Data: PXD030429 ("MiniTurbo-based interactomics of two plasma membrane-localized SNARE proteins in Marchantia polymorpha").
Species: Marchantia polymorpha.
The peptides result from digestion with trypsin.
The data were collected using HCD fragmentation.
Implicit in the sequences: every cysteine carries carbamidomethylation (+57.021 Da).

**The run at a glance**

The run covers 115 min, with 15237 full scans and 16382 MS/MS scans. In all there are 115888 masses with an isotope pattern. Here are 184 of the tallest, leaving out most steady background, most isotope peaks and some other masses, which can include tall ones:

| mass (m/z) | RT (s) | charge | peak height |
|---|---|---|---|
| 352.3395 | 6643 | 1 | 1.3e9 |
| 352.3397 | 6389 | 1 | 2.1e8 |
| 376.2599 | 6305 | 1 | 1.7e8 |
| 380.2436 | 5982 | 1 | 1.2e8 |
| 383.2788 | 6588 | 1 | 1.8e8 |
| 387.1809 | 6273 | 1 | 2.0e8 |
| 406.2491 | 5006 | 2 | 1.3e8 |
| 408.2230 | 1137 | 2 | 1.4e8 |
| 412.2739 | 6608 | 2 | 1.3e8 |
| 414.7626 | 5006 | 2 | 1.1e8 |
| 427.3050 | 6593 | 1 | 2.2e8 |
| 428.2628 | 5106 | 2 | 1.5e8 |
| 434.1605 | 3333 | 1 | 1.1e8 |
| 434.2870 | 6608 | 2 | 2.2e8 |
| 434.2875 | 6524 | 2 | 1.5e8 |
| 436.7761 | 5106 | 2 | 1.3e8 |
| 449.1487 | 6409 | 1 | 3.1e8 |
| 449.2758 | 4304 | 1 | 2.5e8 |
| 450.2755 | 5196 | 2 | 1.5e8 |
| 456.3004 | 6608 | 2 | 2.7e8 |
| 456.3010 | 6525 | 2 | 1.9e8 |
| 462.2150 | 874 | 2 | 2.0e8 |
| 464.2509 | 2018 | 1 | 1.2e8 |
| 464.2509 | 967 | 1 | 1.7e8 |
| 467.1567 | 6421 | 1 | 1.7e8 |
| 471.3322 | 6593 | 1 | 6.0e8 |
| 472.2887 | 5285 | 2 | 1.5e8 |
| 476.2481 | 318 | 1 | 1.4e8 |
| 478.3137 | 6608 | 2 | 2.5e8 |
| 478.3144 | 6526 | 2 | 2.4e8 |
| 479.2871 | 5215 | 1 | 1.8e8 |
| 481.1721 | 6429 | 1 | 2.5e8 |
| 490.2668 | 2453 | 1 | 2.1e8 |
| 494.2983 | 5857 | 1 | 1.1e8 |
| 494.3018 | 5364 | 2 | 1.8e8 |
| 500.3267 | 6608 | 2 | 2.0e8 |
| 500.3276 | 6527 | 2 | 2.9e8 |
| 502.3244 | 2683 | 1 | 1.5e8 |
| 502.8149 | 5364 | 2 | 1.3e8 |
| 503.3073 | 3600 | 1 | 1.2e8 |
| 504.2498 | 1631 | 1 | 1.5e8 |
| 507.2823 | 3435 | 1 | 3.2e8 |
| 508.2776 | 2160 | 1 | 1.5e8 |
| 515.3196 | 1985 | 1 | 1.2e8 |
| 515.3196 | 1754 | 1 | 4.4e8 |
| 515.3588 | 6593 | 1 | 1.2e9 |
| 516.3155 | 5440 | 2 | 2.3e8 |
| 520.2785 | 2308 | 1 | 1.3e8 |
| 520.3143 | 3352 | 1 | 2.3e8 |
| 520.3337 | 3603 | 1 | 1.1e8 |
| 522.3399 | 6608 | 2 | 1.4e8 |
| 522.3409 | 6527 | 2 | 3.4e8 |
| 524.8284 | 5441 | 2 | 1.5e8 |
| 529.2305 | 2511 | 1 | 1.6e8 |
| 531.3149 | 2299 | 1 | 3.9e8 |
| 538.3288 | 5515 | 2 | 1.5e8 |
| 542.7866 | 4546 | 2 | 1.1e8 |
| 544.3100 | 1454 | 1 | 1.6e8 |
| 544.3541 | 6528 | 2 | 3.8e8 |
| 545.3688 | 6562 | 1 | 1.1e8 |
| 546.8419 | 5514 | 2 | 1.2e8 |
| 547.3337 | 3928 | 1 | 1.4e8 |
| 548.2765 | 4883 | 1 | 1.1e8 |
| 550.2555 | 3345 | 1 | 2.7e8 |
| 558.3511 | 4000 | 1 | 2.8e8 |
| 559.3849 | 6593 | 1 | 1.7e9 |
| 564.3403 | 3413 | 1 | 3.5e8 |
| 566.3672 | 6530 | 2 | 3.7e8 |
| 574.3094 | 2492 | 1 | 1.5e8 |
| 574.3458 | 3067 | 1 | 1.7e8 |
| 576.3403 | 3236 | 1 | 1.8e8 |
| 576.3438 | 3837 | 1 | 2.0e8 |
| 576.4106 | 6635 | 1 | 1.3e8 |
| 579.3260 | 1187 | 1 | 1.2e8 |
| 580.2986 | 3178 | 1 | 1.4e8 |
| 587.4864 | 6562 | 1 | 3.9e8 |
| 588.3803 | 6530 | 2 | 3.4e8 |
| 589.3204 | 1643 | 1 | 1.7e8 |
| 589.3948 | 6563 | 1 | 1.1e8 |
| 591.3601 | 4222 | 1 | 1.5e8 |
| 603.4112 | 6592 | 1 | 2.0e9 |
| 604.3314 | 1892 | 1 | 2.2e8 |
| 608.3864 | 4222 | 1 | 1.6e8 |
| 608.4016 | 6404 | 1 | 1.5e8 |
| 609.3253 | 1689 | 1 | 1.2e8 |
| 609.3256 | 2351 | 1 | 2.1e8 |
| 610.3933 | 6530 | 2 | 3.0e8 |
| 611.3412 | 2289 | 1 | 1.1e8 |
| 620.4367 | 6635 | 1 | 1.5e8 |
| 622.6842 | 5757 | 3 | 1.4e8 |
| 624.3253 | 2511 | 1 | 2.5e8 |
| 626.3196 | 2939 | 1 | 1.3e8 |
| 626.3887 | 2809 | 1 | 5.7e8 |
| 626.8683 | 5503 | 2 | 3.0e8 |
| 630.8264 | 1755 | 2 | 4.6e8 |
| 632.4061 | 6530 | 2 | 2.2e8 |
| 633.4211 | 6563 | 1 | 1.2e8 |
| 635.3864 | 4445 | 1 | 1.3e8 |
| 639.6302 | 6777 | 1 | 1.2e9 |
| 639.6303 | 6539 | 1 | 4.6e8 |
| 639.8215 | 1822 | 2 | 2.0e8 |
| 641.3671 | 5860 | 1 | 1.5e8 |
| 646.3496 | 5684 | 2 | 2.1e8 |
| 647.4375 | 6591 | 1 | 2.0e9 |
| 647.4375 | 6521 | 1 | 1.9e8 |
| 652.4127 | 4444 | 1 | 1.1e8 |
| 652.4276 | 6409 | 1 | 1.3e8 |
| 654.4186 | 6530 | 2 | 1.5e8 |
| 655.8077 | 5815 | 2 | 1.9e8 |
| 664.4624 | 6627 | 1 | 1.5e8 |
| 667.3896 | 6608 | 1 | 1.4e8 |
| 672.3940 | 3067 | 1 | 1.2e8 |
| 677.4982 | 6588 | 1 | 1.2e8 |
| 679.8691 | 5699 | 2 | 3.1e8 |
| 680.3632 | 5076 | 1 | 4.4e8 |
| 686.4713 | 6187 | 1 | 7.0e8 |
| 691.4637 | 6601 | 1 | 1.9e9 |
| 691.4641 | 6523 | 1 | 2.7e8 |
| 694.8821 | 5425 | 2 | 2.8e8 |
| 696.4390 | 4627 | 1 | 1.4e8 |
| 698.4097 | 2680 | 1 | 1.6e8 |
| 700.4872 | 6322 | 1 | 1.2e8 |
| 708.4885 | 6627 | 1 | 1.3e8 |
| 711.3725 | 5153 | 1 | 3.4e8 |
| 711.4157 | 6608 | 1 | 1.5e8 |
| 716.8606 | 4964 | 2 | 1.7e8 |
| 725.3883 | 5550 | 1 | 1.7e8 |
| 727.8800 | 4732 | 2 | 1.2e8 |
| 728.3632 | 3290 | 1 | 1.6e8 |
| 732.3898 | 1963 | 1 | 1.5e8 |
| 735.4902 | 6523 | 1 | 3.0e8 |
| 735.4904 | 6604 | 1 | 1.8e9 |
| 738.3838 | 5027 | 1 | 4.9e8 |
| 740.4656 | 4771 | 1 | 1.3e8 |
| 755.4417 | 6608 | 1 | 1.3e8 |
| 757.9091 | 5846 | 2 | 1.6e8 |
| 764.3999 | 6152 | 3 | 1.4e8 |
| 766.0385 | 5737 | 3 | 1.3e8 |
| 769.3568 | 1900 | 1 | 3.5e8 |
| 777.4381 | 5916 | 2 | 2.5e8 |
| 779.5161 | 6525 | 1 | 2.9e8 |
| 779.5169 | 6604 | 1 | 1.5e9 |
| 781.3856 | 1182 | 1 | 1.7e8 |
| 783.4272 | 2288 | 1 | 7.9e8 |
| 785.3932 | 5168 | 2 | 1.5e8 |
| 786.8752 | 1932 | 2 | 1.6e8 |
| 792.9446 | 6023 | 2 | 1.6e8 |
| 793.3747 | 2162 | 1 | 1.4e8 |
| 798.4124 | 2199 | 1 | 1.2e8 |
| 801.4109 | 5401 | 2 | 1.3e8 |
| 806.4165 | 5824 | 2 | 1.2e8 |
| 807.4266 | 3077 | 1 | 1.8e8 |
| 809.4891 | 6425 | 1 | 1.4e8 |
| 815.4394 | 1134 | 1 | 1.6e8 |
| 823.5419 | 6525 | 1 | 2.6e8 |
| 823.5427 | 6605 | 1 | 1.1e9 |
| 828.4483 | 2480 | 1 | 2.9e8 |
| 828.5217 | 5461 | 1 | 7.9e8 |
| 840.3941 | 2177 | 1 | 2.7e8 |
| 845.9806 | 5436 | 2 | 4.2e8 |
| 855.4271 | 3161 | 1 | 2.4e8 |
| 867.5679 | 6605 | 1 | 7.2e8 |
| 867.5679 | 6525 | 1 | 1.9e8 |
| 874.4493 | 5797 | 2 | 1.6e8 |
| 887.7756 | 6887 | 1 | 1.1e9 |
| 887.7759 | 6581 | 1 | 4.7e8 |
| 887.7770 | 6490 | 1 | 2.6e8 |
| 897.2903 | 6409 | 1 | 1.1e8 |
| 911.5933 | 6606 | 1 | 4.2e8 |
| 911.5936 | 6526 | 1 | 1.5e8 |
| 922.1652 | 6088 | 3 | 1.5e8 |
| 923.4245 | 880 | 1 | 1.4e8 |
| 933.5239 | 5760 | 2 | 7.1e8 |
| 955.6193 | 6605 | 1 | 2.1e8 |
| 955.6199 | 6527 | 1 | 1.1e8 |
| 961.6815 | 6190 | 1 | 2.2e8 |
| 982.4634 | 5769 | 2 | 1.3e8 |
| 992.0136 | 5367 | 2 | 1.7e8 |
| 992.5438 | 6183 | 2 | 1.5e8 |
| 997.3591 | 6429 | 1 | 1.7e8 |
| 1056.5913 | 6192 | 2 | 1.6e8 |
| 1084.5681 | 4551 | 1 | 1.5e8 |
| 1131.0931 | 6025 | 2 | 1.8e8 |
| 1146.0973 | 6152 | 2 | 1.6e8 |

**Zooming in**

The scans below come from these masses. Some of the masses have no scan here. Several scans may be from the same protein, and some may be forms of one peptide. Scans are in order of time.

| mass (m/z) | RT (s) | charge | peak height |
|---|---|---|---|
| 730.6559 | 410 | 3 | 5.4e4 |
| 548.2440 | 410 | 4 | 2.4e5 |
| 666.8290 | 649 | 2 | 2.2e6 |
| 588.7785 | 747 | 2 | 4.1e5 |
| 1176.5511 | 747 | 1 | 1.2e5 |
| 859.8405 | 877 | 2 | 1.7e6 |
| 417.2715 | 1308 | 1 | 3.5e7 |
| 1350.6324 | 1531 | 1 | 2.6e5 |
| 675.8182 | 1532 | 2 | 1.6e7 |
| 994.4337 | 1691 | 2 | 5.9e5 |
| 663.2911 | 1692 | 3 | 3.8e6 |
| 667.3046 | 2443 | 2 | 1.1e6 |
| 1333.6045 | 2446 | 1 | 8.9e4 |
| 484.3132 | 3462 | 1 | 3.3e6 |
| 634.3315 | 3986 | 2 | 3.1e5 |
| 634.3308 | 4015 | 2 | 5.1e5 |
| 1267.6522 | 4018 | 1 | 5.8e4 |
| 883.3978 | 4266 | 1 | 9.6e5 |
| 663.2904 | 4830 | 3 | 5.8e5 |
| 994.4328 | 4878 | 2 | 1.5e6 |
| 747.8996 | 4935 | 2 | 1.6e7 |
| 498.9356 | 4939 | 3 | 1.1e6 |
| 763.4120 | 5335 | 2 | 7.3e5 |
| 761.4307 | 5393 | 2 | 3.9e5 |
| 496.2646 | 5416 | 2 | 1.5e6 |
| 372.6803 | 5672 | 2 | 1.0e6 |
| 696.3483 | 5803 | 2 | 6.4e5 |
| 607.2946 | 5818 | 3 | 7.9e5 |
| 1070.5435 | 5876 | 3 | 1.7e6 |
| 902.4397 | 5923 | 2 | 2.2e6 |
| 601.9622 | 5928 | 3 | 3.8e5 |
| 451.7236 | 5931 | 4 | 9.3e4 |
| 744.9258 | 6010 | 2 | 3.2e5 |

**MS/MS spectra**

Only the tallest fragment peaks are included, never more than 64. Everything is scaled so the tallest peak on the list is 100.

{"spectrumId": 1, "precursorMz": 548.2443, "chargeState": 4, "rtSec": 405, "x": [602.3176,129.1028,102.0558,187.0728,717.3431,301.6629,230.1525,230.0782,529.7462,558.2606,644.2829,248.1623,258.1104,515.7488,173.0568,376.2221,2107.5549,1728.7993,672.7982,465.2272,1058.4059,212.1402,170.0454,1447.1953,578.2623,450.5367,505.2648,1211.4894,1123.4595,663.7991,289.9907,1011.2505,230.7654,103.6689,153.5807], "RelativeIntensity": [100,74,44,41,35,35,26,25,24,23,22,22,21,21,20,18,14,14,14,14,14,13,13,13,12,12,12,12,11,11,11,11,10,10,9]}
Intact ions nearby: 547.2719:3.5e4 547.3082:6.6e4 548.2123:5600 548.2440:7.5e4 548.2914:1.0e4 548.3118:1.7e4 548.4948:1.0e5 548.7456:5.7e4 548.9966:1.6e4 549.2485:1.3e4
Candidates:
1) TKGGKDGGGGGGEGGDGEDPEQTK: 0.90
Source protein: Vesicle-fusing ATPase (MARPO_0064s0038, A0A2R6WR71)
Ion assignments:
- y2, 248.16
- y3, 376.22
- y4, 505.26
- y5, 602.32
- y5^2, 301.66
- y6, 717.34
- b2, 230.15
- b12^2, 465.23
- b13^2, 529.75
- b14^2, 558.26
- b16^2, 644.28
- b17^2, 672.80
- y1-H2O, 129.10
- b2-H2O, 212.14
- b15-NH3^2, 578.26
- b17-H2O^2, 663.80
- int. DG, 173.06
- int. GE, 187.07
- int. DGG, 230.08
- int. EQ, 258.11
- imm. E, 102.06

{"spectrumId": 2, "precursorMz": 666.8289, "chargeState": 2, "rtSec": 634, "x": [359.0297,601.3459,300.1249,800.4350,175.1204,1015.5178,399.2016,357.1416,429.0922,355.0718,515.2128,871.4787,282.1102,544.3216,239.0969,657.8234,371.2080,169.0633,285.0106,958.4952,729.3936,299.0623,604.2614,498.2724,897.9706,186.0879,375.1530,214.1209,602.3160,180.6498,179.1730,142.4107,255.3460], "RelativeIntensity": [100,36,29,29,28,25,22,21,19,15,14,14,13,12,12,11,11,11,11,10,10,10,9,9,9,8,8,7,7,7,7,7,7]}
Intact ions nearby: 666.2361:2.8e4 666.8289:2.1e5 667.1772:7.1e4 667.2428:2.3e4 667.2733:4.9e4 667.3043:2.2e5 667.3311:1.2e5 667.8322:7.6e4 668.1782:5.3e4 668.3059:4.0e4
Candidates:
1) [+42.0106]-SSTGSAAQGPGSKR: 0.99
Source protein: CBS domain-containing protein (AXG93_2079s1210, A0A176VTJ3)
Ion assignments:
- y1, 175.12
- y5, 544.32
- y6, 601.35
- y7, 729.39
- y8, 800.44
- y9, 871.48
- y10, 958.50
- y11, 1015.52
- y13^2, 602.32
- b4, 375.15
- b7, 604.26
- b3-H2O, 300.12
- b4-H2O, 357.14
- b6-H2O, 515.21
- parent-H2O^2, 657.82
- int. QG, 186.09

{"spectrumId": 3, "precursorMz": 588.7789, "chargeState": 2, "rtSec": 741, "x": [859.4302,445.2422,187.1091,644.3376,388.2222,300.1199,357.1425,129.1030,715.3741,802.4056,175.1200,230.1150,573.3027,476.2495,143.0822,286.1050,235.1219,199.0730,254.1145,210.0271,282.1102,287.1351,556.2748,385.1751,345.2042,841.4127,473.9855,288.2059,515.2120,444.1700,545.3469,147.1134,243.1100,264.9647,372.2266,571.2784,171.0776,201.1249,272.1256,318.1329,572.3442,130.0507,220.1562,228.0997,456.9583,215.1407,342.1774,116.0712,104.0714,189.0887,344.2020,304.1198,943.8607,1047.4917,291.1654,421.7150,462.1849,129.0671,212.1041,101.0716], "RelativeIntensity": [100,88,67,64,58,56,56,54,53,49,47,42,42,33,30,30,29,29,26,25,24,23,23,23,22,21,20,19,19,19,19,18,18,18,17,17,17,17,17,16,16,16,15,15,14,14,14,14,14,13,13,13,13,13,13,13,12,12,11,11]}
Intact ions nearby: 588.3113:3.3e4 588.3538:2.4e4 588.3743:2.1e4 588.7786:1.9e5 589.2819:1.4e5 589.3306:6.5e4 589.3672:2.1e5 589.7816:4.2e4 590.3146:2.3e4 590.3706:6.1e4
Compared with scan 2, the neutral mass is about 156.10 Da lighter. Shifted by that mass: that scan's y5 to 388.22 (y4 here), y6 to 445.24 (y5 here), y7 to 573.30 (y6 here), y8 to 644.34 (y7 here), y9 to 715.37 (y8 here).
Candidates:
1) [+42.0106]-SSTGSAAQGPGSK: 0.99
Source protein: CBS domain-containing protein (AXG93_2079s1210, A0A176VTJ3)
Ion assignments:
- y1, 147.11
- y3, 291.17
- y4, 388.22
- y5, 445.24
- y6, 573.30
- y7, 644.34
- y8, 715.37
- y9, 802.41
- y10, 859.43
- b1, 130.05
- b3, 318.13
- b5, 462.18
- y1-H2O, 129.10
- y6-NH3, 556.27
- y10-H2O, 841.41
- b2-H2O, 199.07
- b3-H2O, 300.12
- b4-H2O, 357.14
- b5-H2O, 444.17
- b6-H2O, 515.21
- a2, 189.09
- int. AA, 143.08
- int. GPG, 212.10
- int. SAA, 230.12
- int. GSAA, 287.14
- imm. Q, 101.07

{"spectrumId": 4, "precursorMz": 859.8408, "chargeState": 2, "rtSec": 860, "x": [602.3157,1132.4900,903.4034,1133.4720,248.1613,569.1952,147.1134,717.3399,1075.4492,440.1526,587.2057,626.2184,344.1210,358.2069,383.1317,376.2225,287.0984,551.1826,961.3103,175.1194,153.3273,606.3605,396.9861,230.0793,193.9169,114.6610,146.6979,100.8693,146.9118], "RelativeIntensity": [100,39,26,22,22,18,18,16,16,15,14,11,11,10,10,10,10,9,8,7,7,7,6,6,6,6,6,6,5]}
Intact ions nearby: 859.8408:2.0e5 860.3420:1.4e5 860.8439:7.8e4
Compared with scan 1, the neutral mass is about 471.28 Da lighter. The peaks in common include scan 1's y2, y3, y5 and y6.
Candidates:
1) DGGGGGGEGGDGEDPEQTK: 0.99
Source protein: Vesicle-fusing ATPase (MARPO_0064s0038, A0A2R6WR71)
Ion assignments:
- y1, 147.11
- y2, 248.16
- y3, 376.22
- y5, 602.32
- y6, 717.34
- y8, 903.40
- y10, 1075.45
- y11, 1132.49
- b3, 230.08
- b4, 287.10
- b5, 344.12
- b8, 587.21
- y3-H2O, 358.21
- b6-H2O, 383.13
- b7-H2O, 440.15
- b8-H2O, 569.20
- b9-H2O, 626.22

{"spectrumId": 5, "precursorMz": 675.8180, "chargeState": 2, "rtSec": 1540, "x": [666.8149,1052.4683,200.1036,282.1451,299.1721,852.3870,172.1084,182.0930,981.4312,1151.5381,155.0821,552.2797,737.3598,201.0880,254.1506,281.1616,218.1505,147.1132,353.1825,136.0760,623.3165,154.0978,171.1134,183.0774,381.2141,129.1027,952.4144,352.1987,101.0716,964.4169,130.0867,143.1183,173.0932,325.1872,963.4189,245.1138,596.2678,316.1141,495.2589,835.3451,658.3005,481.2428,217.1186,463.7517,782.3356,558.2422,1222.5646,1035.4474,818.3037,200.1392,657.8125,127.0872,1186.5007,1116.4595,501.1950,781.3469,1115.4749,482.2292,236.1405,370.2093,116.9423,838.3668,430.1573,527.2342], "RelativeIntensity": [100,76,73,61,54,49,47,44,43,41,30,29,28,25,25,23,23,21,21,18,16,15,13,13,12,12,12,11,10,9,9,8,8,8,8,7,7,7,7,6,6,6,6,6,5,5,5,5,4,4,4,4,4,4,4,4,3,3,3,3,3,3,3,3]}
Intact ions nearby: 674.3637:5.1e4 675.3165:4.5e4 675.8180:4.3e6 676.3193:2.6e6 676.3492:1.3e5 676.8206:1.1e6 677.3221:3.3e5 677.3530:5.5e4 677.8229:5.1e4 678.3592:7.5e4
Candidates:
1) QAVAEDNAGNYAK: 0.99
Source protein: Vesicle-fusing ATPase (MARPO_0064s0038, A0A2R6WR71)
Ion assignments:
- y1, 147.11
- y2, 218.15
- y3, 381.21
- y4, 495.26
- y5, 552.28
- y6, 623.32
- y7, 737.36
- y8, 852.39
- y9, 981.43
- y10, 1052.47
- y11, 1151.54
- y12, 1222.56
- b2, 200.10
- b3, 299.17
- b4, 370.21
- y1-H2O, 129.10
- y1-NH3, 130.09
- y2-H2O, 200.14
- y9-H2O, 963.42
- y10-NH3, 1035.45
- b2-H2O, 182.09
- b2-NH3, 183.08
- b3-H2O, 281.16
- b3-NH3, 282.15
- b4-H2O, 352.20
- b4-NH3, 353.18
- b5-H2O, 481.24
- b5-NH3, 482.23
- b6-H2O, 596.27
- b8-H2O, 781.35
- b8-NH3, 782.34
- b9-H2O, 838.37
- b10-H2O, 952.41
- b11-H2O, 1115.47
- b11-NH3, 1116.46
- a1, 101.07
- a2, 172.11
- parent-H2O^2, 666.81
- int. AV-CO, 143.12
- int. AV, 171.11
- int. AE-CO, 173.09
- int. AE, 201.09
- int. AED, 316.11
- int. AEDN, 430.16
- imm. Y, 136.08
- y9-H2O M+1, 964.42

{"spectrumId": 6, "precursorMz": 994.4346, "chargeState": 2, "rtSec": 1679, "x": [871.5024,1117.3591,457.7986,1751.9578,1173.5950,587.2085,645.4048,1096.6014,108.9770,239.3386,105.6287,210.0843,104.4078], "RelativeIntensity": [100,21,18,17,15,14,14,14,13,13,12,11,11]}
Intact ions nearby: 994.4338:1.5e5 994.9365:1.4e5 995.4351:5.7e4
Compared with scan 4, this peptide measures about 269.19 Da heavier. Shared peaks include that scan's b8. Moved by the same mass: that scan's y3 to 645.40 (y5 here), y5 to 871.50 (y7 here).
Candidates:
1) DGGGGGGEGGDGEDPEQTKLR: 0.60
Source protein: Vesicle-fusing ATPase (MARPO_0064s0038, A0A2R6WR71), if the peptide is right
Ion assignments:
- y5, 645.40
- y7, 871.50
- b8, 587.21
- b14, 1117.36

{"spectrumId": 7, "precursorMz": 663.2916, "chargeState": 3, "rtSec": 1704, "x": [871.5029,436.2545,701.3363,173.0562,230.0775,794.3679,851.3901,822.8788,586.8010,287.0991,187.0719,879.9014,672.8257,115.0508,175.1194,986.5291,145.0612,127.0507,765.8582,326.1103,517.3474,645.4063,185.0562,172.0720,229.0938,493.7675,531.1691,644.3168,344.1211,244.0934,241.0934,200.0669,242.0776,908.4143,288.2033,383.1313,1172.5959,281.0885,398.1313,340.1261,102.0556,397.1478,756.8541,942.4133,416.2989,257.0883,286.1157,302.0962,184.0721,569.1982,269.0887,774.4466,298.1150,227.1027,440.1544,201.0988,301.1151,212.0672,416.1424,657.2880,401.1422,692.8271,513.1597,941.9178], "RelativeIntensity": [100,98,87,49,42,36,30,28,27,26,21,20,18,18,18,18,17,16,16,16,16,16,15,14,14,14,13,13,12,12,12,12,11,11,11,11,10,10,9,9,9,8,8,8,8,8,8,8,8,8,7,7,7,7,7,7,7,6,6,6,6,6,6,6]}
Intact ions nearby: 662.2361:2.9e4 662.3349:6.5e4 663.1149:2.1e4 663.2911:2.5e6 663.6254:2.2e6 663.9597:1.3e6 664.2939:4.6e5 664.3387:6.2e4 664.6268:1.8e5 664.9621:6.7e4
Compared with scan 4, the neutral mass is about 269.19 Da heavier. The peaks in common include that scan's b3, b4 and b5. Shifted by that mass: that scan's y1 to 416.30 (y3 here), y2 to 517.35 (y4 here), y3 to 645.41 (y5 here), y5 to 871.50 (y7 here), y6 to 986.53 (y8 here).
Candidates:
1) DGGGGGGEGGDGEDPEQTKLR: 0.99
Source protein: Vesicle-fusing ATPase (MARPO_0064s0038, A0A2R6WR71)
Ion assignments:
- y1, 175.12
- y2, 288.20
- y3, 416.30
- y4, 517.35
- y5, 645.41
- y6, 774.45
- y7, 871.50
- y7^2, 436.25
- y8, 986.53
- y8^2, 493.77
- y10, 1172.60
- y10^2, 586.80
- y11^2, 644.32
- y12^2, 672.83
- y13^2, 701.34
- y14^2, 765.86
- y15^2, 794.37
- y16^2, 822.88
- y17^2, 851.39
- y18^2, 879.90
- y19^2, 908.41
- b2, 173.06
- b3, 230.08
- b4, 287.10
- b5, 344.12
- b6, 401.14
- y13-NH3^2, 692.83
- y14-H2O^2, 756.85
- b3-H2O, 212.07
- b4-H2O, 269.09
- b5-H2O, 326.11
- b6-H2O, 383.13
- b7-H2O, 440.15
- b8-H2O, 569.20
- a2, 145.06
- parent-H2O^3, 657.29
- int. GG, 115.05
- int. GGG, 172.07
- int. GE, 187.07
- int. PE, 227.10
- int. GGGG, 229.09
- int. GGE, 244.09
- int. GGGE, 301.12
- imm. E, 102.06

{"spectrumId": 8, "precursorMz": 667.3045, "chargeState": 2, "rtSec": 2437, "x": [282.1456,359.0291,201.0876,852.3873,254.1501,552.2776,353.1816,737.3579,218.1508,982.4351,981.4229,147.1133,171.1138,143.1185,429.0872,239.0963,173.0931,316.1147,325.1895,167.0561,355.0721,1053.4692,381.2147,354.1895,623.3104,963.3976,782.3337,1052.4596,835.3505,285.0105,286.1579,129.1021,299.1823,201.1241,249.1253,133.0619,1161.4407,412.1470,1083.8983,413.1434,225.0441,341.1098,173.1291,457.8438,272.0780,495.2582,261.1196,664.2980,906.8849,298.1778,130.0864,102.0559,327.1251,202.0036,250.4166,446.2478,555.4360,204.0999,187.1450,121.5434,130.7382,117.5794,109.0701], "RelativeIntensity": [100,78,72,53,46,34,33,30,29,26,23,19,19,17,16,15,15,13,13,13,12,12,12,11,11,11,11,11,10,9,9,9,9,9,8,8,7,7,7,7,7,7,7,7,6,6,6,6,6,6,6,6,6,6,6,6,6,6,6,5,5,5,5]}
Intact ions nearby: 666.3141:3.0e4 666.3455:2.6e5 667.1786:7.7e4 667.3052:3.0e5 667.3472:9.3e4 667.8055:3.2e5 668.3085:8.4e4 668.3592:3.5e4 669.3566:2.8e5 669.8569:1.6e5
Against scan 5, the neutral mass is about 17.03 Da lighter. Recurring here: scan 5's y3, y4, y5, y6, y7, y8, y9 and y10. Moved by the same mass: that scan's b3 to 282.15, b4 to 353.18.
Candidates:
1) [-17.0265]-QAVAEDNAGNYAK: 0.99
Source protein: Vesicle-fusing ATPase (MARPO_0064s0038, A0A2R6WR71)
Ion assignments:
- y1, 147.11
- y2, 218.15
- y3, 381.21
- y4, 495.26
- y5, 552.28
- y6, 623.31
- y7, 737.36
- y8, 852.39
- y9, 981.42
- y10, 1052.46
- b3, 282.15
- b4, 353.18
- b8, 782.33
- y1-H2O, 129.10
- y1-NH3, 130.09
- y2-NH3, 201.12
- a3, 254.15
- a4, 325.19
- int. AV-CO, 143.12
- int. AV, 171.11
- int. AE-CO, 173.09
- int. AE, 201.09
- int. AED, 316.11
- imm. E, 102.06
- y10 M+1, 1053.47

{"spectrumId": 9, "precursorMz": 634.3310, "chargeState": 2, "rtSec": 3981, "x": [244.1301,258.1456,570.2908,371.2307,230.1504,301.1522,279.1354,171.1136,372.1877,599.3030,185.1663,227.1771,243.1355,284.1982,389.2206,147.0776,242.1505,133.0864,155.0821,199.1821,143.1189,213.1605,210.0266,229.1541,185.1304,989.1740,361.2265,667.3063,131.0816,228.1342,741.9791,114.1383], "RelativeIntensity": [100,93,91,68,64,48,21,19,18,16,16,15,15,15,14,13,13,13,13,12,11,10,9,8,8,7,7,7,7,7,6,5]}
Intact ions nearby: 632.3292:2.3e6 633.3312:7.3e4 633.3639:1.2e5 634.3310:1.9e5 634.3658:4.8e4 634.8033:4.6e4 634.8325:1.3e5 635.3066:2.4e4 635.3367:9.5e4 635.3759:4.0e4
Candidates:
1) AVLEEGVPTAGPQ: 0.99
Source protein: Vesicle-fusing ATPase (MARPO_0064s0038, A0A2R6WR71)
Ion assignments:
- y1, 147.08
- y2, 244.13
- y3, 301.15
- y4, 372.19
- y6, 570.29
- b2, 171.11
- b3, 284.20
- b6, 599.30
- a2, 143.12
- int. GP, 155.08
- int. VL-CO, 185.17
- int. VL, 213.16
- int. LE, 243.14

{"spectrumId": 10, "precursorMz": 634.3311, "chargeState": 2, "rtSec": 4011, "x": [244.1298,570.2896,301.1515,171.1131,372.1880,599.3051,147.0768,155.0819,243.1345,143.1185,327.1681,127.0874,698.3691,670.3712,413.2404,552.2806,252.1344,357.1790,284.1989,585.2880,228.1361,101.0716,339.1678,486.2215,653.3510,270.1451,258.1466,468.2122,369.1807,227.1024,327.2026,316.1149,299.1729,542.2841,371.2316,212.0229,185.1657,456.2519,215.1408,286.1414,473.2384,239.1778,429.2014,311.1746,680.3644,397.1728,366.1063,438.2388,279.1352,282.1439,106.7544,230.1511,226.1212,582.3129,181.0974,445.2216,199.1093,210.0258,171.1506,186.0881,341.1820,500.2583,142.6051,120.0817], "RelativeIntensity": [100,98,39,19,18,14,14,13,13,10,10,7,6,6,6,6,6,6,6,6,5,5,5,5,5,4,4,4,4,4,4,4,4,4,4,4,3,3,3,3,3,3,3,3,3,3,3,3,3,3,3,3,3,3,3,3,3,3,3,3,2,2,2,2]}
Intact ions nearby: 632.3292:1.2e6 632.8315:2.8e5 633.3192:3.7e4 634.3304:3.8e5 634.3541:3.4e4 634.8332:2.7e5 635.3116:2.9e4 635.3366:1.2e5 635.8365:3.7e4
The same precursor as scan 9. Shared peaks include scan 9's b2, b3, b6, y1, y2, y3, y4 and y6.
Candidates:
1) AVLEEGVPTAGPQ: 0.99
Source protein: Vesicle-fusing ATPase (MARPO_0064s0038, A0A2R6WR71)
Ion assignments:
- y1, 147.08
- y2, 244.13
- y3, 301.15
- y4, 372.19
- y5, 473.24
- y6, 570.29
- b2, 171.11
- b3, 284.20
- b4, 413.24
- b5, 542.28
- b6, 599.31
- b7, 698.37
- y2-H2O, 226.12
- y2-NH3, 227.10
- y6-H2O, 552.28
- b7-H2O, 680.36
- a2, 143.12
- int. GP-CO, 127.09
- int. GP, 155.08
- int. PT-H2O, 181.10
- int. PT, 199.11
- int. LE-CO, 215.14
- int. LE, 243.13
- int. PTA-H2O, 252.13
- int. PTA, 270.15
- int. EGV, 286.14
- int. EEG, 316.11
- int. PTAG, 327.17
- int. LEEG, 429.20
- imm. Q, 101.07

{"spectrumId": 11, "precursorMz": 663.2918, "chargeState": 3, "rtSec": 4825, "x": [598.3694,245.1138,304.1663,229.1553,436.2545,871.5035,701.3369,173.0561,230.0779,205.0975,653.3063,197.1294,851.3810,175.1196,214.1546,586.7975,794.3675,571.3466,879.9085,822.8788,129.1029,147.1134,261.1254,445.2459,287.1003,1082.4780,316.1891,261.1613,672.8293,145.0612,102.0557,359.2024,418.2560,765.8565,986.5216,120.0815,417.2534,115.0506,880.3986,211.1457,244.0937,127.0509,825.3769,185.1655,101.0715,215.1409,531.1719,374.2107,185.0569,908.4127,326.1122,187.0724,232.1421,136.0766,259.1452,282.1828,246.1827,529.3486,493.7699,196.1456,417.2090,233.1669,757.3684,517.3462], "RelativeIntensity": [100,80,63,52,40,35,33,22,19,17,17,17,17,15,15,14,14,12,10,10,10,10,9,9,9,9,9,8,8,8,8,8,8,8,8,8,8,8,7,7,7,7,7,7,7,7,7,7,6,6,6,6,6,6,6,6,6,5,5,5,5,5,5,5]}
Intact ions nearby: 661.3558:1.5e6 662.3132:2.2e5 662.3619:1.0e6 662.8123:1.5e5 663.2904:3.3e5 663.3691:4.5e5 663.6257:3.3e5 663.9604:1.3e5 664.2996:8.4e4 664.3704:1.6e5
Same precursor as scan 7, but 52 min later. The peaks in common include scan 7's y12^2, y13^2, y14^2, y15^2, y16^2, y17^2, y18^2 and y19^2.
Candidates:
1) DGGGGGGEGGDGEDPEQTKLR: 0.99
Source protein: Vesicle-fusing ATPase (MARPO_0064s0038, A0A2R6WR71)
Ion assignments:
- y1, 175.12
- y4, 517.35
- y7, 871.50
- y7^2, 436.25
- y8, 986.52
- y8^2, 493.77
- y10^2, 586.80
- y12^2, 672.83
- y13^2, 701.34
- y14^2, 765.86
- y15^2, 794.37
- y16^2, 822.88
- y17^2, 851.38
- y18^2, 879.91
- y19^2, 908.41
- b2, 173.06
- b3, 230.08
- b4, 287.10
- b5-H2O, 326.11
- a2, 145.06
- int. GGE, 244.09
- imm. Q, 101.07
- imm. E, 102.06

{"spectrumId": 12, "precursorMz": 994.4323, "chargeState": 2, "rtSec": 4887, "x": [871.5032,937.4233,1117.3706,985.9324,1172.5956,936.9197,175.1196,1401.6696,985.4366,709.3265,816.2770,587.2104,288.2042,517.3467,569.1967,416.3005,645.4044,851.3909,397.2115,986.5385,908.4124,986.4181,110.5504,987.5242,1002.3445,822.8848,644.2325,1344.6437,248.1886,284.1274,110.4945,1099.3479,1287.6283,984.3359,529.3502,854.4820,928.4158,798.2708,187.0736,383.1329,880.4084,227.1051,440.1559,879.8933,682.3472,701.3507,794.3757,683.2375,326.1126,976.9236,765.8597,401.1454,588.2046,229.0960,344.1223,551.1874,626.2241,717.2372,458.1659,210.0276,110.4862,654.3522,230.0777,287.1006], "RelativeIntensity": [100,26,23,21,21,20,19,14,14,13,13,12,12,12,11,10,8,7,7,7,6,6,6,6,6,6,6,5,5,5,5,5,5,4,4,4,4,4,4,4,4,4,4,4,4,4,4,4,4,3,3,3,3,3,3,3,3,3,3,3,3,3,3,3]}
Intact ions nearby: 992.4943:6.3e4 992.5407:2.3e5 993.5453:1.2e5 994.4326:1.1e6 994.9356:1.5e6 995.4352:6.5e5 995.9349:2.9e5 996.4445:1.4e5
Same neutral mass as scan 7, at another charge, but 53 min later. Recurring here: scan 7's y8, y10, y14^2, y15^2, y16^2, y17^2, y18^2 and y19^2.
Candidates:
1) DGGGGGGEGGDGEDPEQTKLR: 0.99
Source protein: Vesicle-fusing ATPase (MARPO_0064s0038, A0A2R6WR71)
Ion assignments:
- y1, 175.12
- y2, 288.20
- y3, 416.30
- y4, 517.35
- y5, 645.40
- y7, 871.50
- y8, 986.54
- y10, 1172.60
- y11, 1287.63
- y12, 1344.64
- y13, 1401.67
- y14^2, 765.86
- y15^2, 794.38
- y16^2, 822.88
- y17^2, 851.39
- y18^2, 879.89
- y19^2, 908.41
- y20^2, 936.92
- b3, 230.08
- b4, 287.10
- b5, 344.12
- b6, 401.15
- b7, 458.17
- b8, 587.21
- b9, 644.23
- b11, 816.28
- b13, 1002.34
- b14, 1117.37
- y7-NH3, 854.48
- y20-NH3^2, 928.42
- b5-H2O, 326.11
- b6-H2O, 383.13
- b7-H2O, 440.16
- b8-H2O, 569.20
- b9-H2O, 626.22
- b10-H2O, 683.24
- b11-H2O, 798.27
- b13-H2O, 984.34
- b14-H2O, 1099.35
- parent-H2O^2, 985.44
- parent-NH3^2, 985.93
- int. GE, 187.07
- int. PE, 227.11
- int. GGGG, 229.10
- y20^2 M+1, 937.42

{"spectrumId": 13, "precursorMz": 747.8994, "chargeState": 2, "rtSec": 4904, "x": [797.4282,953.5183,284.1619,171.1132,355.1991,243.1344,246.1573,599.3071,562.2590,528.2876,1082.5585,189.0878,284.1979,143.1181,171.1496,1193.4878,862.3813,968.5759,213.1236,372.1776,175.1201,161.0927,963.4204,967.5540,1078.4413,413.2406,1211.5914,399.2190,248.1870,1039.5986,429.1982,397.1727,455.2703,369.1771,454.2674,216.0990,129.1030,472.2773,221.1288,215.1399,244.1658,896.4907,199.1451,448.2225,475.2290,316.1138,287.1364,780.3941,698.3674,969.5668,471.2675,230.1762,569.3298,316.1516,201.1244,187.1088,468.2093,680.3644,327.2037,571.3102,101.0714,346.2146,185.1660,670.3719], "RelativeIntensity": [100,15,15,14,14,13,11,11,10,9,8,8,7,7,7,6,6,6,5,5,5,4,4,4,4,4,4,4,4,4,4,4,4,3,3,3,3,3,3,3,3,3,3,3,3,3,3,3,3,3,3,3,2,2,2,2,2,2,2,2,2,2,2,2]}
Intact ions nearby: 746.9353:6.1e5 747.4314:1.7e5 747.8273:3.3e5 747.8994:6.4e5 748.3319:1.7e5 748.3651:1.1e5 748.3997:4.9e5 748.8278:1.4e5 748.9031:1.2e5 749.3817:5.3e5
Relative to scan 10, this peptide measures about 227.14 Da heavier. The peaks in common include that scan's b2, b3, b4, b6 and b7. Shifted by that mass: scan 10's y2 to 471.27 (y4 here), y3 to 528.29 (y5 here), y6 to 797.43 (y8 here).
Candidates:
1) AVLEEGVPTAGPQAR: 0.99
Source protein: Vesicle-fusing ATPase (MARPO_0064s0038, A0A2R6WR71)
Ion assignments:
- y1, 175.12
- y2, 246.16
- y4, 471.27
- y5, 528.29
- y8, 797.43
- y8^2, 399.22
- y9, 896.49
- y10, 953.52
- y11, 1082.56
- y12, 1211.59
- b2, 171.11
- b3, 284.20
- b4, 413.24
- b6, 599.31
- b7, 698.37
- y8-NH3, 780.39
- b7-H2O, 680.36
- a2, 143.12
- a6, 571.31
- int. LE-CO, 215.14
- int. LE, 243.13
- int. EEG, 316.11
- int. GVPT, 355.20
- int. LEE, 372.18
- int. LEEG, 429.20
- imm. Q, 101.07

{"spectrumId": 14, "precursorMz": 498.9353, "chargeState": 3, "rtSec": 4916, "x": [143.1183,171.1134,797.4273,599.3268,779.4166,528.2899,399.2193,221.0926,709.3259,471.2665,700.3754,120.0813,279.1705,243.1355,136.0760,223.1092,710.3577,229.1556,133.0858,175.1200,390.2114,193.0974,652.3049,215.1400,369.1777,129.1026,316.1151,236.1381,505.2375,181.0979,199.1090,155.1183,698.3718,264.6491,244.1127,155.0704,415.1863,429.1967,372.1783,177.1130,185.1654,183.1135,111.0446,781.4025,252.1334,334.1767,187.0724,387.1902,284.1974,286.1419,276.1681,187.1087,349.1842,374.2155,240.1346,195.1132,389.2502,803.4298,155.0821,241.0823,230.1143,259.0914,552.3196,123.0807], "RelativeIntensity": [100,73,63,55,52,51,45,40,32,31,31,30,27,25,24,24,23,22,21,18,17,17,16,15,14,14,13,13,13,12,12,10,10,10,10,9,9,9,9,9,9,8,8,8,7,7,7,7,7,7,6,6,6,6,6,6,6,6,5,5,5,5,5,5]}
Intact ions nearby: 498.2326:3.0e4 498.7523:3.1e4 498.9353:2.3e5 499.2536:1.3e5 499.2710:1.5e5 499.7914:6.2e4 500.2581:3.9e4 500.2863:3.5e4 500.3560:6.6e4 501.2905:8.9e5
The same neutral mass as scan 13, at another charge and at about the same time. Recurring here: that scan's b2, b3, b7, y1, y4, y5, y8 and y8^2.
Candidates:
1) AVLEEGVPTAGPQAR: 0.99
Source protein: Vesicle-fusing ATPase (MARPO_0064s0038, A0A2R6WR71)
Ion assignments:
- y1, 175.12
- y3, 374.22
- y4, 471.27
- y4^2, 236.14
- y5, 528.29
- y5^2, 264.65
- y6, 599.33
- y7, 700.38
- y8, 797.43
- y8^2, 399.22
- b2, 171.11
- b3, 284.20
- b7, 698.37
- y8-H2O, 779.42
- y8-H2O^2, 390.21
- a2, 143.12
- int. GP, 155.08
- int. PT-H2O, 181.10
- int. EG, 187.07
- int. PT, 199.11
- int. LE-CO, 215.14
- int. TAG, 230.11
- int. EE-H2O, 241.08
- int. LE, 243.14
- int. EE, 259.09
- int. EGV, 286.14
- int. EEG, 316.12
- int. LEE, 372.18
- int. EEGV, 415.19
- int. LEEG, 429.20

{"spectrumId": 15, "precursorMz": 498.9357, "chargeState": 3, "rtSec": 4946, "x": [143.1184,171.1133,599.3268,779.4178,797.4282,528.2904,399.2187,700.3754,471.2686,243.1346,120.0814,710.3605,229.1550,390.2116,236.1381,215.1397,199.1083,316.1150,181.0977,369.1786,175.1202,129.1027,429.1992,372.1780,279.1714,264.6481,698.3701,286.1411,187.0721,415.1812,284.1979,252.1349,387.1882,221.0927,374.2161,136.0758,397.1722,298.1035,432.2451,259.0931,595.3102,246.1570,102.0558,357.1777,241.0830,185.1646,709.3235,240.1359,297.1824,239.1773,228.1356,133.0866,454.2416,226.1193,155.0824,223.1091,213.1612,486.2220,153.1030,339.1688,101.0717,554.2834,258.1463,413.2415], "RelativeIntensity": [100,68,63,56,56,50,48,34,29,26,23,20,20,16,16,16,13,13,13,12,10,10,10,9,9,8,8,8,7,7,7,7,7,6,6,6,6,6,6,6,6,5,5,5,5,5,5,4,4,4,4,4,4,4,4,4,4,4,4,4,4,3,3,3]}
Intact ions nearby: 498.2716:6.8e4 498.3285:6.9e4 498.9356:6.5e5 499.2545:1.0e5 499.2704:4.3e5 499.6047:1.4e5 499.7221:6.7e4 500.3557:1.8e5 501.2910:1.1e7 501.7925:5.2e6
Same neutral mass as scan 13, in a different charge state. The peaks in common include scan 13's b4, b7, y1, y2, y4, y5, y8 and y8^2.
Candidates:
1) AVLEEGVPTAGPQAR: 0.99
Source protein: Vesicle-fusing ATPase (MARPO_0064s0038, A0A2R6WR71)
Ion assignments:
- y1, 175.12
- y2, 246.16
- y3, 374.22
- y4, 471.27
- y4^2, 236.14
- y5, 528.29
- y5^2, 264.65
- y6, 599.33
- y7, 700.38
- y8, 797.43
- y8^2, 399.22
- b2, 171.11
- b3, 284.20
- b4, 413.24
- b7, 698.37
- y4-NH3, 454.24
- y8-H2O, 779.42
- y8-H2O^2, 390.21
- b2-H2O, 153.10
- a2, 143.12
- int. GP, 155.08
- int. PT-H2O, 181.10
- int. VL-CO, 185.16
- int. EG, 187.07
- int. PT, 199.11
- int. VL, 213.16
- int. LE-CO, 215.14
- int. PQ, 226.12
- int. EE-H2O, 241.08
- int. LE, 243.13
- int. EE, 259.09
- int. EGV, 286.14
- int. EEG-H2O, 298.10
- int. EEG, 316.12
- int. LEE, 372.18
- int. EEGV, 415.18
- int. LEEG, 429.20
- imm. Q, 101.07
- imm. E, 102.06

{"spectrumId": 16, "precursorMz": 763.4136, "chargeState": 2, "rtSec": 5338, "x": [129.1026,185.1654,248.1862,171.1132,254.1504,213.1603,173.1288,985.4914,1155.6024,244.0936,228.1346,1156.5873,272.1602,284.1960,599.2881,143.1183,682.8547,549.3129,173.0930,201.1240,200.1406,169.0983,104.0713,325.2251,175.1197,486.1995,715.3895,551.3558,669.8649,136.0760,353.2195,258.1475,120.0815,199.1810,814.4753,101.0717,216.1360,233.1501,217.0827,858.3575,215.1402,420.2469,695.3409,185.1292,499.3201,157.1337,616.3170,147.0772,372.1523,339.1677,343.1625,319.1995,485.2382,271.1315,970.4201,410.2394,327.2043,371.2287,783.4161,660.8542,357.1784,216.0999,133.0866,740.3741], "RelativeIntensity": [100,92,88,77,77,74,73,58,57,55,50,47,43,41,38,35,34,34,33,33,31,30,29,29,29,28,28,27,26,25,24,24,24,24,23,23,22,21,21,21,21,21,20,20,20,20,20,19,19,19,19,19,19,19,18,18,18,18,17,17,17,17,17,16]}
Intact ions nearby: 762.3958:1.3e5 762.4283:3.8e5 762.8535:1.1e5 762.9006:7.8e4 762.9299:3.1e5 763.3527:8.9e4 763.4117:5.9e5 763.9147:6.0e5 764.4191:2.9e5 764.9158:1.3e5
Candidates:
1) VATVGLSDTVYTATK: 0.90
Source protein: CBS domain-containing protein (AXG93_2079s1210, A0A176VTJ3)
Ion assignments:
- y3, 319.20
- y4, 420.25
- y7, 783.42
- y9, 985.49
- y11, 1155.60
- b2, 171.11
- b3, 272.16
- b4, 371.23
- y1-H2O, 129.10
- b3-H2O, 254.15
- b4-H2O, 353.22
- b5-H2O, 410.24
- a2, 143.12
- int. TVG, 258.15
- imm. Y, 136.08

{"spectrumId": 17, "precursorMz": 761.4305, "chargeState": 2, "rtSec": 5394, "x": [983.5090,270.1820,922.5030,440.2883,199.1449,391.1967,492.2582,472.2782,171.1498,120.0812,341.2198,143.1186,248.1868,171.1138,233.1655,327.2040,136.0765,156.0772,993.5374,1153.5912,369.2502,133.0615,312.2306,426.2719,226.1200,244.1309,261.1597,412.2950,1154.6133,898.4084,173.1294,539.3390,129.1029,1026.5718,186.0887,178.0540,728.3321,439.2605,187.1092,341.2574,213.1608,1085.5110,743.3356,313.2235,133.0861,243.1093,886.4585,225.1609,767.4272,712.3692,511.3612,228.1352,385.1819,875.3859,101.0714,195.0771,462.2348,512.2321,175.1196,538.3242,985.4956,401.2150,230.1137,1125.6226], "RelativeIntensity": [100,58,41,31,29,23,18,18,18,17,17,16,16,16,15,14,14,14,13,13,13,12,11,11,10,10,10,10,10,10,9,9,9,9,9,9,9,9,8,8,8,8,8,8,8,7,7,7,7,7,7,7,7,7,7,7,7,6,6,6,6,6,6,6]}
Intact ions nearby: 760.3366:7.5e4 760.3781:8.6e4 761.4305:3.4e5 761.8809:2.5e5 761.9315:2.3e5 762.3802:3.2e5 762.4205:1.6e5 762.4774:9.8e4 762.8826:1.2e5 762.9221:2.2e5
Candidates:
1) VVAVGLPPDTTPVEK: 0.99
Source protein: CBS domain-containing protein (AXG93_2079s1210, A0A176VTJ3)
Ion assignments:
- y4, 472.28
- y8, 886.46
- y9, 983.51
- y9^2, 492.26
- b2, 199.14
- b3, 270.18
- b4, 369.25
- b5, 426.27
- y1-H2O, 129.10
- a2, 171.15
- a4, 341.26
- int. AVG, 228.14
- int. VAVG, 327.20
- int. AVGL, 341.22

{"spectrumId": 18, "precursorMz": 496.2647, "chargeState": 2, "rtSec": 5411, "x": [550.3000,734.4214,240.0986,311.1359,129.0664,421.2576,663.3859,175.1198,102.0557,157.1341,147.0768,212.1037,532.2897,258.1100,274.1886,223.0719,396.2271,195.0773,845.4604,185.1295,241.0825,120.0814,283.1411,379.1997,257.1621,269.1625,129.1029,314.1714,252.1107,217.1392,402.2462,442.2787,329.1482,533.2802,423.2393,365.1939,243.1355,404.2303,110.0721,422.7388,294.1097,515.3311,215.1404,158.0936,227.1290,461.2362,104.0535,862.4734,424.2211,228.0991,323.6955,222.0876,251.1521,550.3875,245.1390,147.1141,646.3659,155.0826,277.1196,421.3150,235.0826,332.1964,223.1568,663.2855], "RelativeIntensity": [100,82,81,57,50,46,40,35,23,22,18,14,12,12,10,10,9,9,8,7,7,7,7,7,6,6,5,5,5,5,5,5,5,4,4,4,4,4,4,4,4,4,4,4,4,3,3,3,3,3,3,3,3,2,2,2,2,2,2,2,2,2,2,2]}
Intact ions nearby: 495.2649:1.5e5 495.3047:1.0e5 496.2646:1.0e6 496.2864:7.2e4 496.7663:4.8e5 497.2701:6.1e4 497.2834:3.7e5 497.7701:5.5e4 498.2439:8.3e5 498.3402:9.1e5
Candidates:
1) EQAIEFVR: 0.99
Source protein: Vesicle-fusing ATPase (MARPO_0064s0038, A0A2R6WR71)
Ion assignments:
- y1, 175.12
- y2, 274.19
- y3, 421.26
- y4, 550.30
- y5, 663.39
- y5^2, 332.20
- y6, 734.42
- b2, 258.11
- b3, 329.15
- y1-NH3, 158.09
- y2-NH3, 257.16
- y3-NH3, 404.23
- y4-H2O, 532.29
- y7-NH3, 845.46
- y7-H2O^2, 422.74
- b2-H2O, 240.10
- b2-NH3, 241.08
- b3-H2O, 311.14
- b4-H2O, 424.22
- a1, 102.06
- int. AI-CO, 157.13
- int. AI, 185.13
- int. IE-CO, 215.14
- int. IE, 243.14
- int. EF, 277.12
- int. AIE, 314.17
- imm. F, 120.08
- y7-H2O^2 M+1, 423.24

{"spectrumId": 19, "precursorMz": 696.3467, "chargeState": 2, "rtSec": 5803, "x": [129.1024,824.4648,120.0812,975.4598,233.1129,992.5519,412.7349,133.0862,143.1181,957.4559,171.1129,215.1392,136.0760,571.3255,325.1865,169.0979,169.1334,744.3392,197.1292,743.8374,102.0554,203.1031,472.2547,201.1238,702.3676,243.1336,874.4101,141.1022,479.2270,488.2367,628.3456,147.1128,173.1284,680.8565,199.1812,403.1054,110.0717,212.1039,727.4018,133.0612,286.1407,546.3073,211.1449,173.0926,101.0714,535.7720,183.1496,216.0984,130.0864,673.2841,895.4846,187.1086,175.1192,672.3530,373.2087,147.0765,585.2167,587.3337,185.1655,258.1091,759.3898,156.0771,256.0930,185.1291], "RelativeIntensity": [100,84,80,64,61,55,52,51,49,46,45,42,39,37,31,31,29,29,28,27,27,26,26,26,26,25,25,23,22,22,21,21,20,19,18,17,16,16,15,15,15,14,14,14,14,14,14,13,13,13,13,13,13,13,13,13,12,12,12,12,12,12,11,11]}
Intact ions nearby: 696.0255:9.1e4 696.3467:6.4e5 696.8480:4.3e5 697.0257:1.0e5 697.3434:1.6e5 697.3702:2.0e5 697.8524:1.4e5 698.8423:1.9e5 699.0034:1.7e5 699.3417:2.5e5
Candidates:
1) NPIFVMGDTLAVD: 0.99
Source protein: CBS domain-containing protein (AXG93_2079s1210, A0A176VTJ3)
Ion assignments:
- y2, 233.11
- b2, 212.10
- b3, 325.19
- b4, 472.25
- b5, 571.33
- b6, 702.37
- b7, 759.39
- b8, 874.41
- b9, 975.46
- y3-H2O, 286.14
- b9-H2O, 957.46
- imm. F, 120.08

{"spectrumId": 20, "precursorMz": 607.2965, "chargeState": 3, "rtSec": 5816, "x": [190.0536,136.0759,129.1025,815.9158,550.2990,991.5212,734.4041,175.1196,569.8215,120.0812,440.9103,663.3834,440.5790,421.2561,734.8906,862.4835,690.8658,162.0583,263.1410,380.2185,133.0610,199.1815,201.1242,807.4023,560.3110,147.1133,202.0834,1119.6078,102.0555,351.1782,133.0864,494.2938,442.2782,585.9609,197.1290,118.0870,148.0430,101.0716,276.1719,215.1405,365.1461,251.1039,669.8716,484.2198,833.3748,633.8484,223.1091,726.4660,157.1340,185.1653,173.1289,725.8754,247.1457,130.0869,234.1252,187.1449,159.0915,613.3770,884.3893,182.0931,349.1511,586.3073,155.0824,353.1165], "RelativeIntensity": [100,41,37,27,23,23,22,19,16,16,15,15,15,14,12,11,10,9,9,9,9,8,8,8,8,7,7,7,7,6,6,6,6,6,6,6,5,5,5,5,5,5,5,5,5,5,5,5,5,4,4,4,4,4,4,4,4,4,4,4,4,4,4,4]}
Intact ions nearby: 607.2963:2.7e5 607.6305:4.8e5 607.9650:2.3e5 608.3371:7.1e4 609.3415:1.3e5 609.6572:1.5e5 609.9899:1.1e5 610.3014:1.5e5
Compared with scan 18, the neutral mass is about 828.35 Da heavier. Recurring here: scan 18's y1, y3, y4 and y5.
Candidates:
1) [+42.0106]-M[+15.9949]YSNFKEQAIEFVR: 0.99
Source protein: Vesicle-fusing ATPase (MARPO_0064s0038, A0A2R6WR71)
Ion assignments:
- y1, 175.12
- y3, 421.26
- y4, 550.30
- y5, 663.38
- y7, 862.48
- y8, 991.52
- y9, 1119.61
- y9^2, 560.31
- y10^2, 633.85
- y11^2, 690.87
- y13^2, 815.92
- b1, 190.05
- b2, 353.12
- y12-NH3^2, 725.88
- y13-NH3^2, 807.40
- a1, 162.06
- parent-CH4SO^3, 585.96
- int. SN, 202.08
- int. YS-CO, 223.11
- int. FV, 247.15
- int. YS, 251.10
- int. FK, 276.17
- int. SNF, 349.15
- int. YSN, 365.15
- imm. Q, 101.07
- imm. E, 102.06
- imm. F, 120.08
- imm. Y, 136.08

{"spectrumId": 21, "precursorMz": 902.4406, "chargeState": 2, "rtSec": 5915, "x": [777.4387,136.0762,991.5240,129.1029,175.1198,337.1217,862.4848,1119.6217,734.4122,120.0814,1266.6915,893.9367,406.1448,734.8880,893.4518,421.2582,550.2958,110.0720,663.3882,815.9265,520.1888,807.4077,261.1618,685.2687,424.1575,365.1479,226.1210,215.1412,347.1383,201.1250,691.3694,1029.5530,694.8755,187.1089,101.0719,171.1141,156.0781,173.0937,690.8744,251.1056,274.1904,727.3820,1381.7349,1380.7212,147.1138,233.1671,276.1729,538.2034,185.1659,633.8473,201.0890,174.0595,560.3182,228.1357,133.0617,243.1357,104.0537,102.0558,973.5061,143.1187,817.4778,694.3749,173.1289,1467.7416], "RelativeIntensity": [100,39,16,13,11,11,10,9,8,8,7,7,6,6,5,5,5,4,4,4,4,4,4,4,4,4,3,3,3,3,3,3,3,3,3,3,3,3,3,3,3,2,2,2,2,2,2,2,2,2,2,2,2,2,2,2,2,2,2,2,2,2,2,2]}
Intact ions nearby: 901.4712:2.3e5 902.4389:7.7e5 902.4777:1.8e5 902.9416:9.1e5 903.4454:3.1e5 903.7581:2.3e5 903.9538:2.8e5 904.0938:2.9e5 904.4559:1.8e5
Against scan 20, the neutral mass is about 16.00 Da lighter. Shared peaks include that scan's y5, y7, y8, y9, y9^2, y10^2, y11^2 and y13^2. Moved by the same mass: that scan's b2 to 337.12.
Candidates:
1) [+42.0106]-MYSNFKEQAIEFVR: 0.99
Source protein: Vesicle-fusing ATPase (MARPO_0064s0038, A0A2R6WR71)
Ion assignments:
- y1, 175.12
- y2, 274.19
- y3, 421.26
- y4, 550.30
- y5, 663.39
- y6, 734.41
- y7, 862.48
- y8, 991.52
- y9, 1119.62
- y9^2, 560.32
- y10, 1266.69
- y10^2, 633.85
- y11, 1380.72
- y11^2, 690.87
- y12, 1467.74
- y13^2, 815.93
- b1, 174.06
- b2, 337.12
- b3, 424.16
- b4, 538.20
- b5, 685.27
- y8-H2O, 973.51
- y13-NH3^2, 807.41
- b3-H2O, 406.14
- b4-H2O, 520.19
- parent-H2O^2, 893.45
- parent-NH3^2, 893.94
- int. IE-CO, 215.14
- int. IE, 243.14
- int. YS, 251.11
- int. FK, 276.17
- int. YSN-H2O, 347.14
- int. YSN, 365.15
- imm. Q, 101.07
- imm. E, 102.06
- imm. M, 104.05
- imm. F, 120.08
- imm. Y, 136.08
- y11 M+1, 1381.73

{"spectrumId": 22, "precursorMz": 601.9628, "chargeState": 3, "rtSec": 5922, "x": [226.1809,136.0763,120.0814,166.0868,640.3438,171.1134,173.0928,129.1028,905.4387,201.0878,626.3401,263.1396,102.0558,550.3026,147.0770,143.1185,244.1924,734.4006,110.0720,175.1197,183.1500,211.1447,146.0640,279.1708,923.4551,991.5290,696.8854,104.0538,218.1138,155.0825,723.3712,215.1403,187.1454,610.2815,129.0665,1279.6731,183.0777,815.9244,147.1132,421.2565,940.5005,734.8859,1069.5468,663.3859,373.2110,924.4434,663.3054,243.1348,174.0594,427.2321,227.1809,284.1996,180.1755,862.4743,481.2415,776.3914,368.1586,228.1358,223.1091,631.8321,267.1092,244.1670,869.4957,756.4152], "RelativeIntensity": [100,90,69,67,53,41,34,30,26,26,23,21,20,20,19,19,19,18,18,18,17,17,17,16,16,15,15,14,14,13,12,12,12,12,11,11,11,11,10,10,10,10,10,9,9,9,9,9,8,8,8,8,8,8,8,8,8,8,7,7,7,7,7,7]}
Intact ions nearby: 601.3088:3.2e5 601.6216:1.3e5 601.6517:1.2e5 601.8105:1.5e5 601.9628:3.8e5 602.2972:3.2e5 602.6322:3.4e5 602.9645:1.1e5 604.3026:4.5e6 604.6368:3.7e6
The same neutral mass as scan 21, at another charge and at about the same time. Recurring here: scan 21's b1, y1, y3, y4, y5, y7, y8 and y13^2.
Candidates:
1) [+42.0106]-MYSNFKEQAIEFVR: 0.99
Source protein: Vesicle-fusing ATPase (MARPO_0064s0038, A0A2R6WR71)
Ion assignments:
- y1, 175.12
- y3, 421.26
- y4, 550.30
- y5, 663.39
- y7, 862.47
- y8, 991.53
- y13^2, 815.92
- b1, 174.06
- a1, 146.06
- imm. E, 102.06
- imm. M, 104.05
- imm. F, 120.08
- imm. Y, 136.08

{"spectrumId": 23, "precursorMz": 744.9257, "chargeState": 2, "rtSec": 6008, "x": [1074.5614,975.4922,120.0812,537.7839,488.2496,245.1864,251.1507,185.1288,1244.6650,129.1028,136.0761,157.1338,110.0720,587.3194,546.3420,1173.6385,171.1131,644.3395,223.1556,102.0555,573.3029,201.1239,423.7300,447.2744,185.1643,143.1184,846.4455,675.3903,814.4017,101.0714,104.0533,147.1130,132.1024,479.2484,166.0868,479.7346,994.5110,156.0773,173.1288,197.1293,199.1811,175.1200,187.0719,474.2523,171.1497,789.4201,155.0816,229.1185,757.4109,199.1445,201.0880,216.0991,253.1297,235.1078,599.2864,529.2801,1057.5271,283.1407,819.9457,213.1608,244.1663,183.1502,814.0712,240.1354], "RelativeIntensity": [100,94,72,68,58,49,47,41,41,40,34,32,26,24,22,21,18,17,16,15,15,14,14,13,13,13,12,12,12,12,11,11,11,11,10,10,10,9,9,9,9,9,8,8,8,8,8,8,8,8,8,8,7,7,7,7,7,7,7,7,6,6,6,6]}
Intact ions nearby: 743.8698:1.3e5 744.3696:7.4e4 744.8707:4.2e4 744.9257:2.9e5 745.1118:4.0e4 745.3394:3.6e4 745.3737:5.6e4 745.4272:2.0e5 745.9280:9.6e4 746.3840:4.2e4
Candidates:
1) HLPVVENGEVVALL: 0.99
Source protein: CBS domain-containing protein (AXG93_2079s1210, A0A176VTJ3)
Ion assignments:
- y1, 132.10
- y2, 245.19
- b2, 251.15
- b4, 447.27
- b5, 546.34
- b6, 675.39
- b7, 789.42
- b8, 846.45
- b8^2, 423.73
- b9, 975.49
- b9^2, 488.25
- b10, 1074.56
- b10^2, 537.78
- b11, 1173.64
- b11^2, 587.32
- b12, 1244.67
- b9-H2O^2, 479.25
- b9-NH3^2, 479.73
- b10-NH3, 1057.53
- a2, 223.16
- int. VA-CO, 143.12
- int. AL-CO, 157.13
- int. VA, 171.11
- int. VV-CO, 171.15
- int. AL, 185.13
- int. GE, 187.07
- int. PV, 197.13
- int. VV, 199.14
- int. VE-CO, 201.12
- int. VE, 229.12
- imm. E, 102.06
- imm. H, 110.07

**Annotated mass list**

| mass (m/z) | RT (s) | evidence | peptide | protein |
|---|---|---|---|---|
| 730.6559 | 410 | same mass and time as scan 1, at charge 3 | TKGGKDGGGGGGEGGDGEDPEQTK | Vesicle-fusing ATPase (A0A2R6WR71) |
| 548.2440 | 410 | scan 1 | TKGGKDGGGGGGEGGDGEDPEQTK | Vesicle-fusing ATPase (A0A2R6WR71) |
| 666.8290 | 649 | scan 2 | [+42.0106]-SSTGSAAQGPGSKR | CBS domain-containing protein (A0A176VTJ3) |
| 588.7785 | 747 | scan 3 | [+42.0106]-SSTGSAAQGPGSK | CBS domain-containing protein (A0A176VTJ3) |
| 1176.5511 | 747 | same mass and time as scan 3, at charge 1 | [+42.0106]-SSTGSAAQGPGSK | CBS domain-containing protein (A0A176VTJ3) |
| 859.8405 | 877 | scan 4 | DGGGGGGEGGDGEDPEQTK | Vesicle-fusing ATPase (A0A2R6WR71) |
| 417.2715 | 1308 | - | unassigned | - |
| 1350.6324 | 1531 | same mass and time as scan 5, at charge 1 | QAVAEDNAGNYAK | Vesicle-fusing ATPase (A0A2R6WR71) |
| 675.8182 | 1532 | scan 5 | QAVAEDNAGNYAK | Vesicle-fusing ATPase (A0A2R6WR71) |
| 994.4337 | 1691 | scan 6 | DGGGGGGEGGDGEDPEQTKLR (uncertain) | Vesicle-fusing ATPase (A0A2R6WR71), if the peptide is right |
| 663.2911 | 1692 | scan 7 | DGGGGGGEGGDGEDPEQTKLR | Vesicle-fusing ATPase (A0A2R6WR71) |
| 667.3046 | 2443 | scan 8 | [-17.0265]-QAVAEDNAGNYAK | Vesicle-fusing ATPase (A0A2R6WR71) |
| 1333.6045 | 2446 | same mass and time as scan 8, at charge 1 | [-17.0265]-QAVAEDNAGNYAK | Vesicle-fusing ATPase (A0A2R6WR71) |
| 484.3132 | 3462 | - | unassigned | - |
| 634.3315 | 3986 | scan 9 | AVLEEGVPTAGPQ | Vesicle-fusing ATPase (A0A2R6WR71) |
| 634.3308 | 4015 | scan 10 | AVLEEGVPTAGPQ | Vesicle-fusing ATPase (A0A2R6WR71) |
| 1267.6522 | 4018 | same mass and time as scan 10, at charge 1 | AVLEEGVPTAGPQ | Vesicle-fusing ATPase (A0A2R6WR71) |
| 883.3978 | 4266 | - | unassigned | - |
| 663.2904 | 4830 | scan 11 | DGGGGGGEGGDGEDPEQTKLR | Vesicle-fusing ATPase (A0A2R6WR71) |
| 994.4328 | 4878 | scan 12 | DGGGGGGEGGDGEDPEQTKLR | Vesicle-fusing ATPase (A0A2R6WR71) |
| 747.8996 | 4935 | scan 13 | AVLEEGVPTAGPQAR | Vesicle-fusing ATPase (A0A2R6WR71) |
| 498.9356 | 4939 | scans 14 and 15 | AVLEEGVPTAGPQAR | Vesicle-fusing ATPase (A0A2R6WR71) |
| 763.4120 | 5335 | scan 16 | VATVGLSDTVYTATK | CBS domain-containing protein (A0A176VTJ3) |
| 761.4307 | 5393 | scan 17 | VVAVGLPPDTTPVEK | CBS domain-containing protein (A0A176VTJ3) |
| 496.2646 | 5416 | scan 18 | EQAIEFVR | Vesicle-fusing ATPase (A0A2R6WR71) |
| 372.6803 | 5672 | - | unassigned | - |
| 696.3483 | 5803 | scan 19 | NPIFVMGDTLAVD | CBS domain-containing protein (A0A176VTJ3) |
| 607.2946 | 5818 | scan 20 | [+42.0106]-M[+15.9949]YSNFKEQAIEFVR | Vesicle-fusing ATPase (A0A2R6WR71) |
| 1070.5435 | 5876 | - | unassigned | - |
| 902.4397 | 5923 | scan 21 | [+42.0106]-MYSNFKEQAIEFVR | Vesicle-fusing ATPase (A0A2R6WR71) |
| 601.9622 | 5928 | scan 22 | [+42.0106]-MYSNFKEQAIEFVR | Vesicle-fusing ATPase (A0A2R6WR71) |
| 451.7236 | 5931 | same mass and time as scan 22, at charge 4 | [+42.0106]-MYSNFKEQAIEFVR | Vesicle-fusing ATPase (A0A2R6WR71) |
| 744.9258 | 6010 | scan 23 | HLPVVENGEVVALL | CBS domain-containing protein (A0A176VTJ3) |

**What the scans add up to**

- Scans 1, 4, 5, 7, 8, 9, 10, 11, 12, 13, 14, 15, 18, 20, 21 and 22: 8 peptides of Vesicle-fusing ATPase (MARPO_0064s0038, A0A2R6WR71). These scans cover residues 1-27, 71-85 and 96-121 of its 448 residues. Scan 6 may belong here too.
- Scans 2, 3, 16, 17, 19 and 23: 6 peptides of CBS domain-containing protein (AXG93_2079s1210, A0A176VTJ3). These scans cover residues 2-15, 131-143, 155-168, 236-250 and 281-295 of its 575 residues.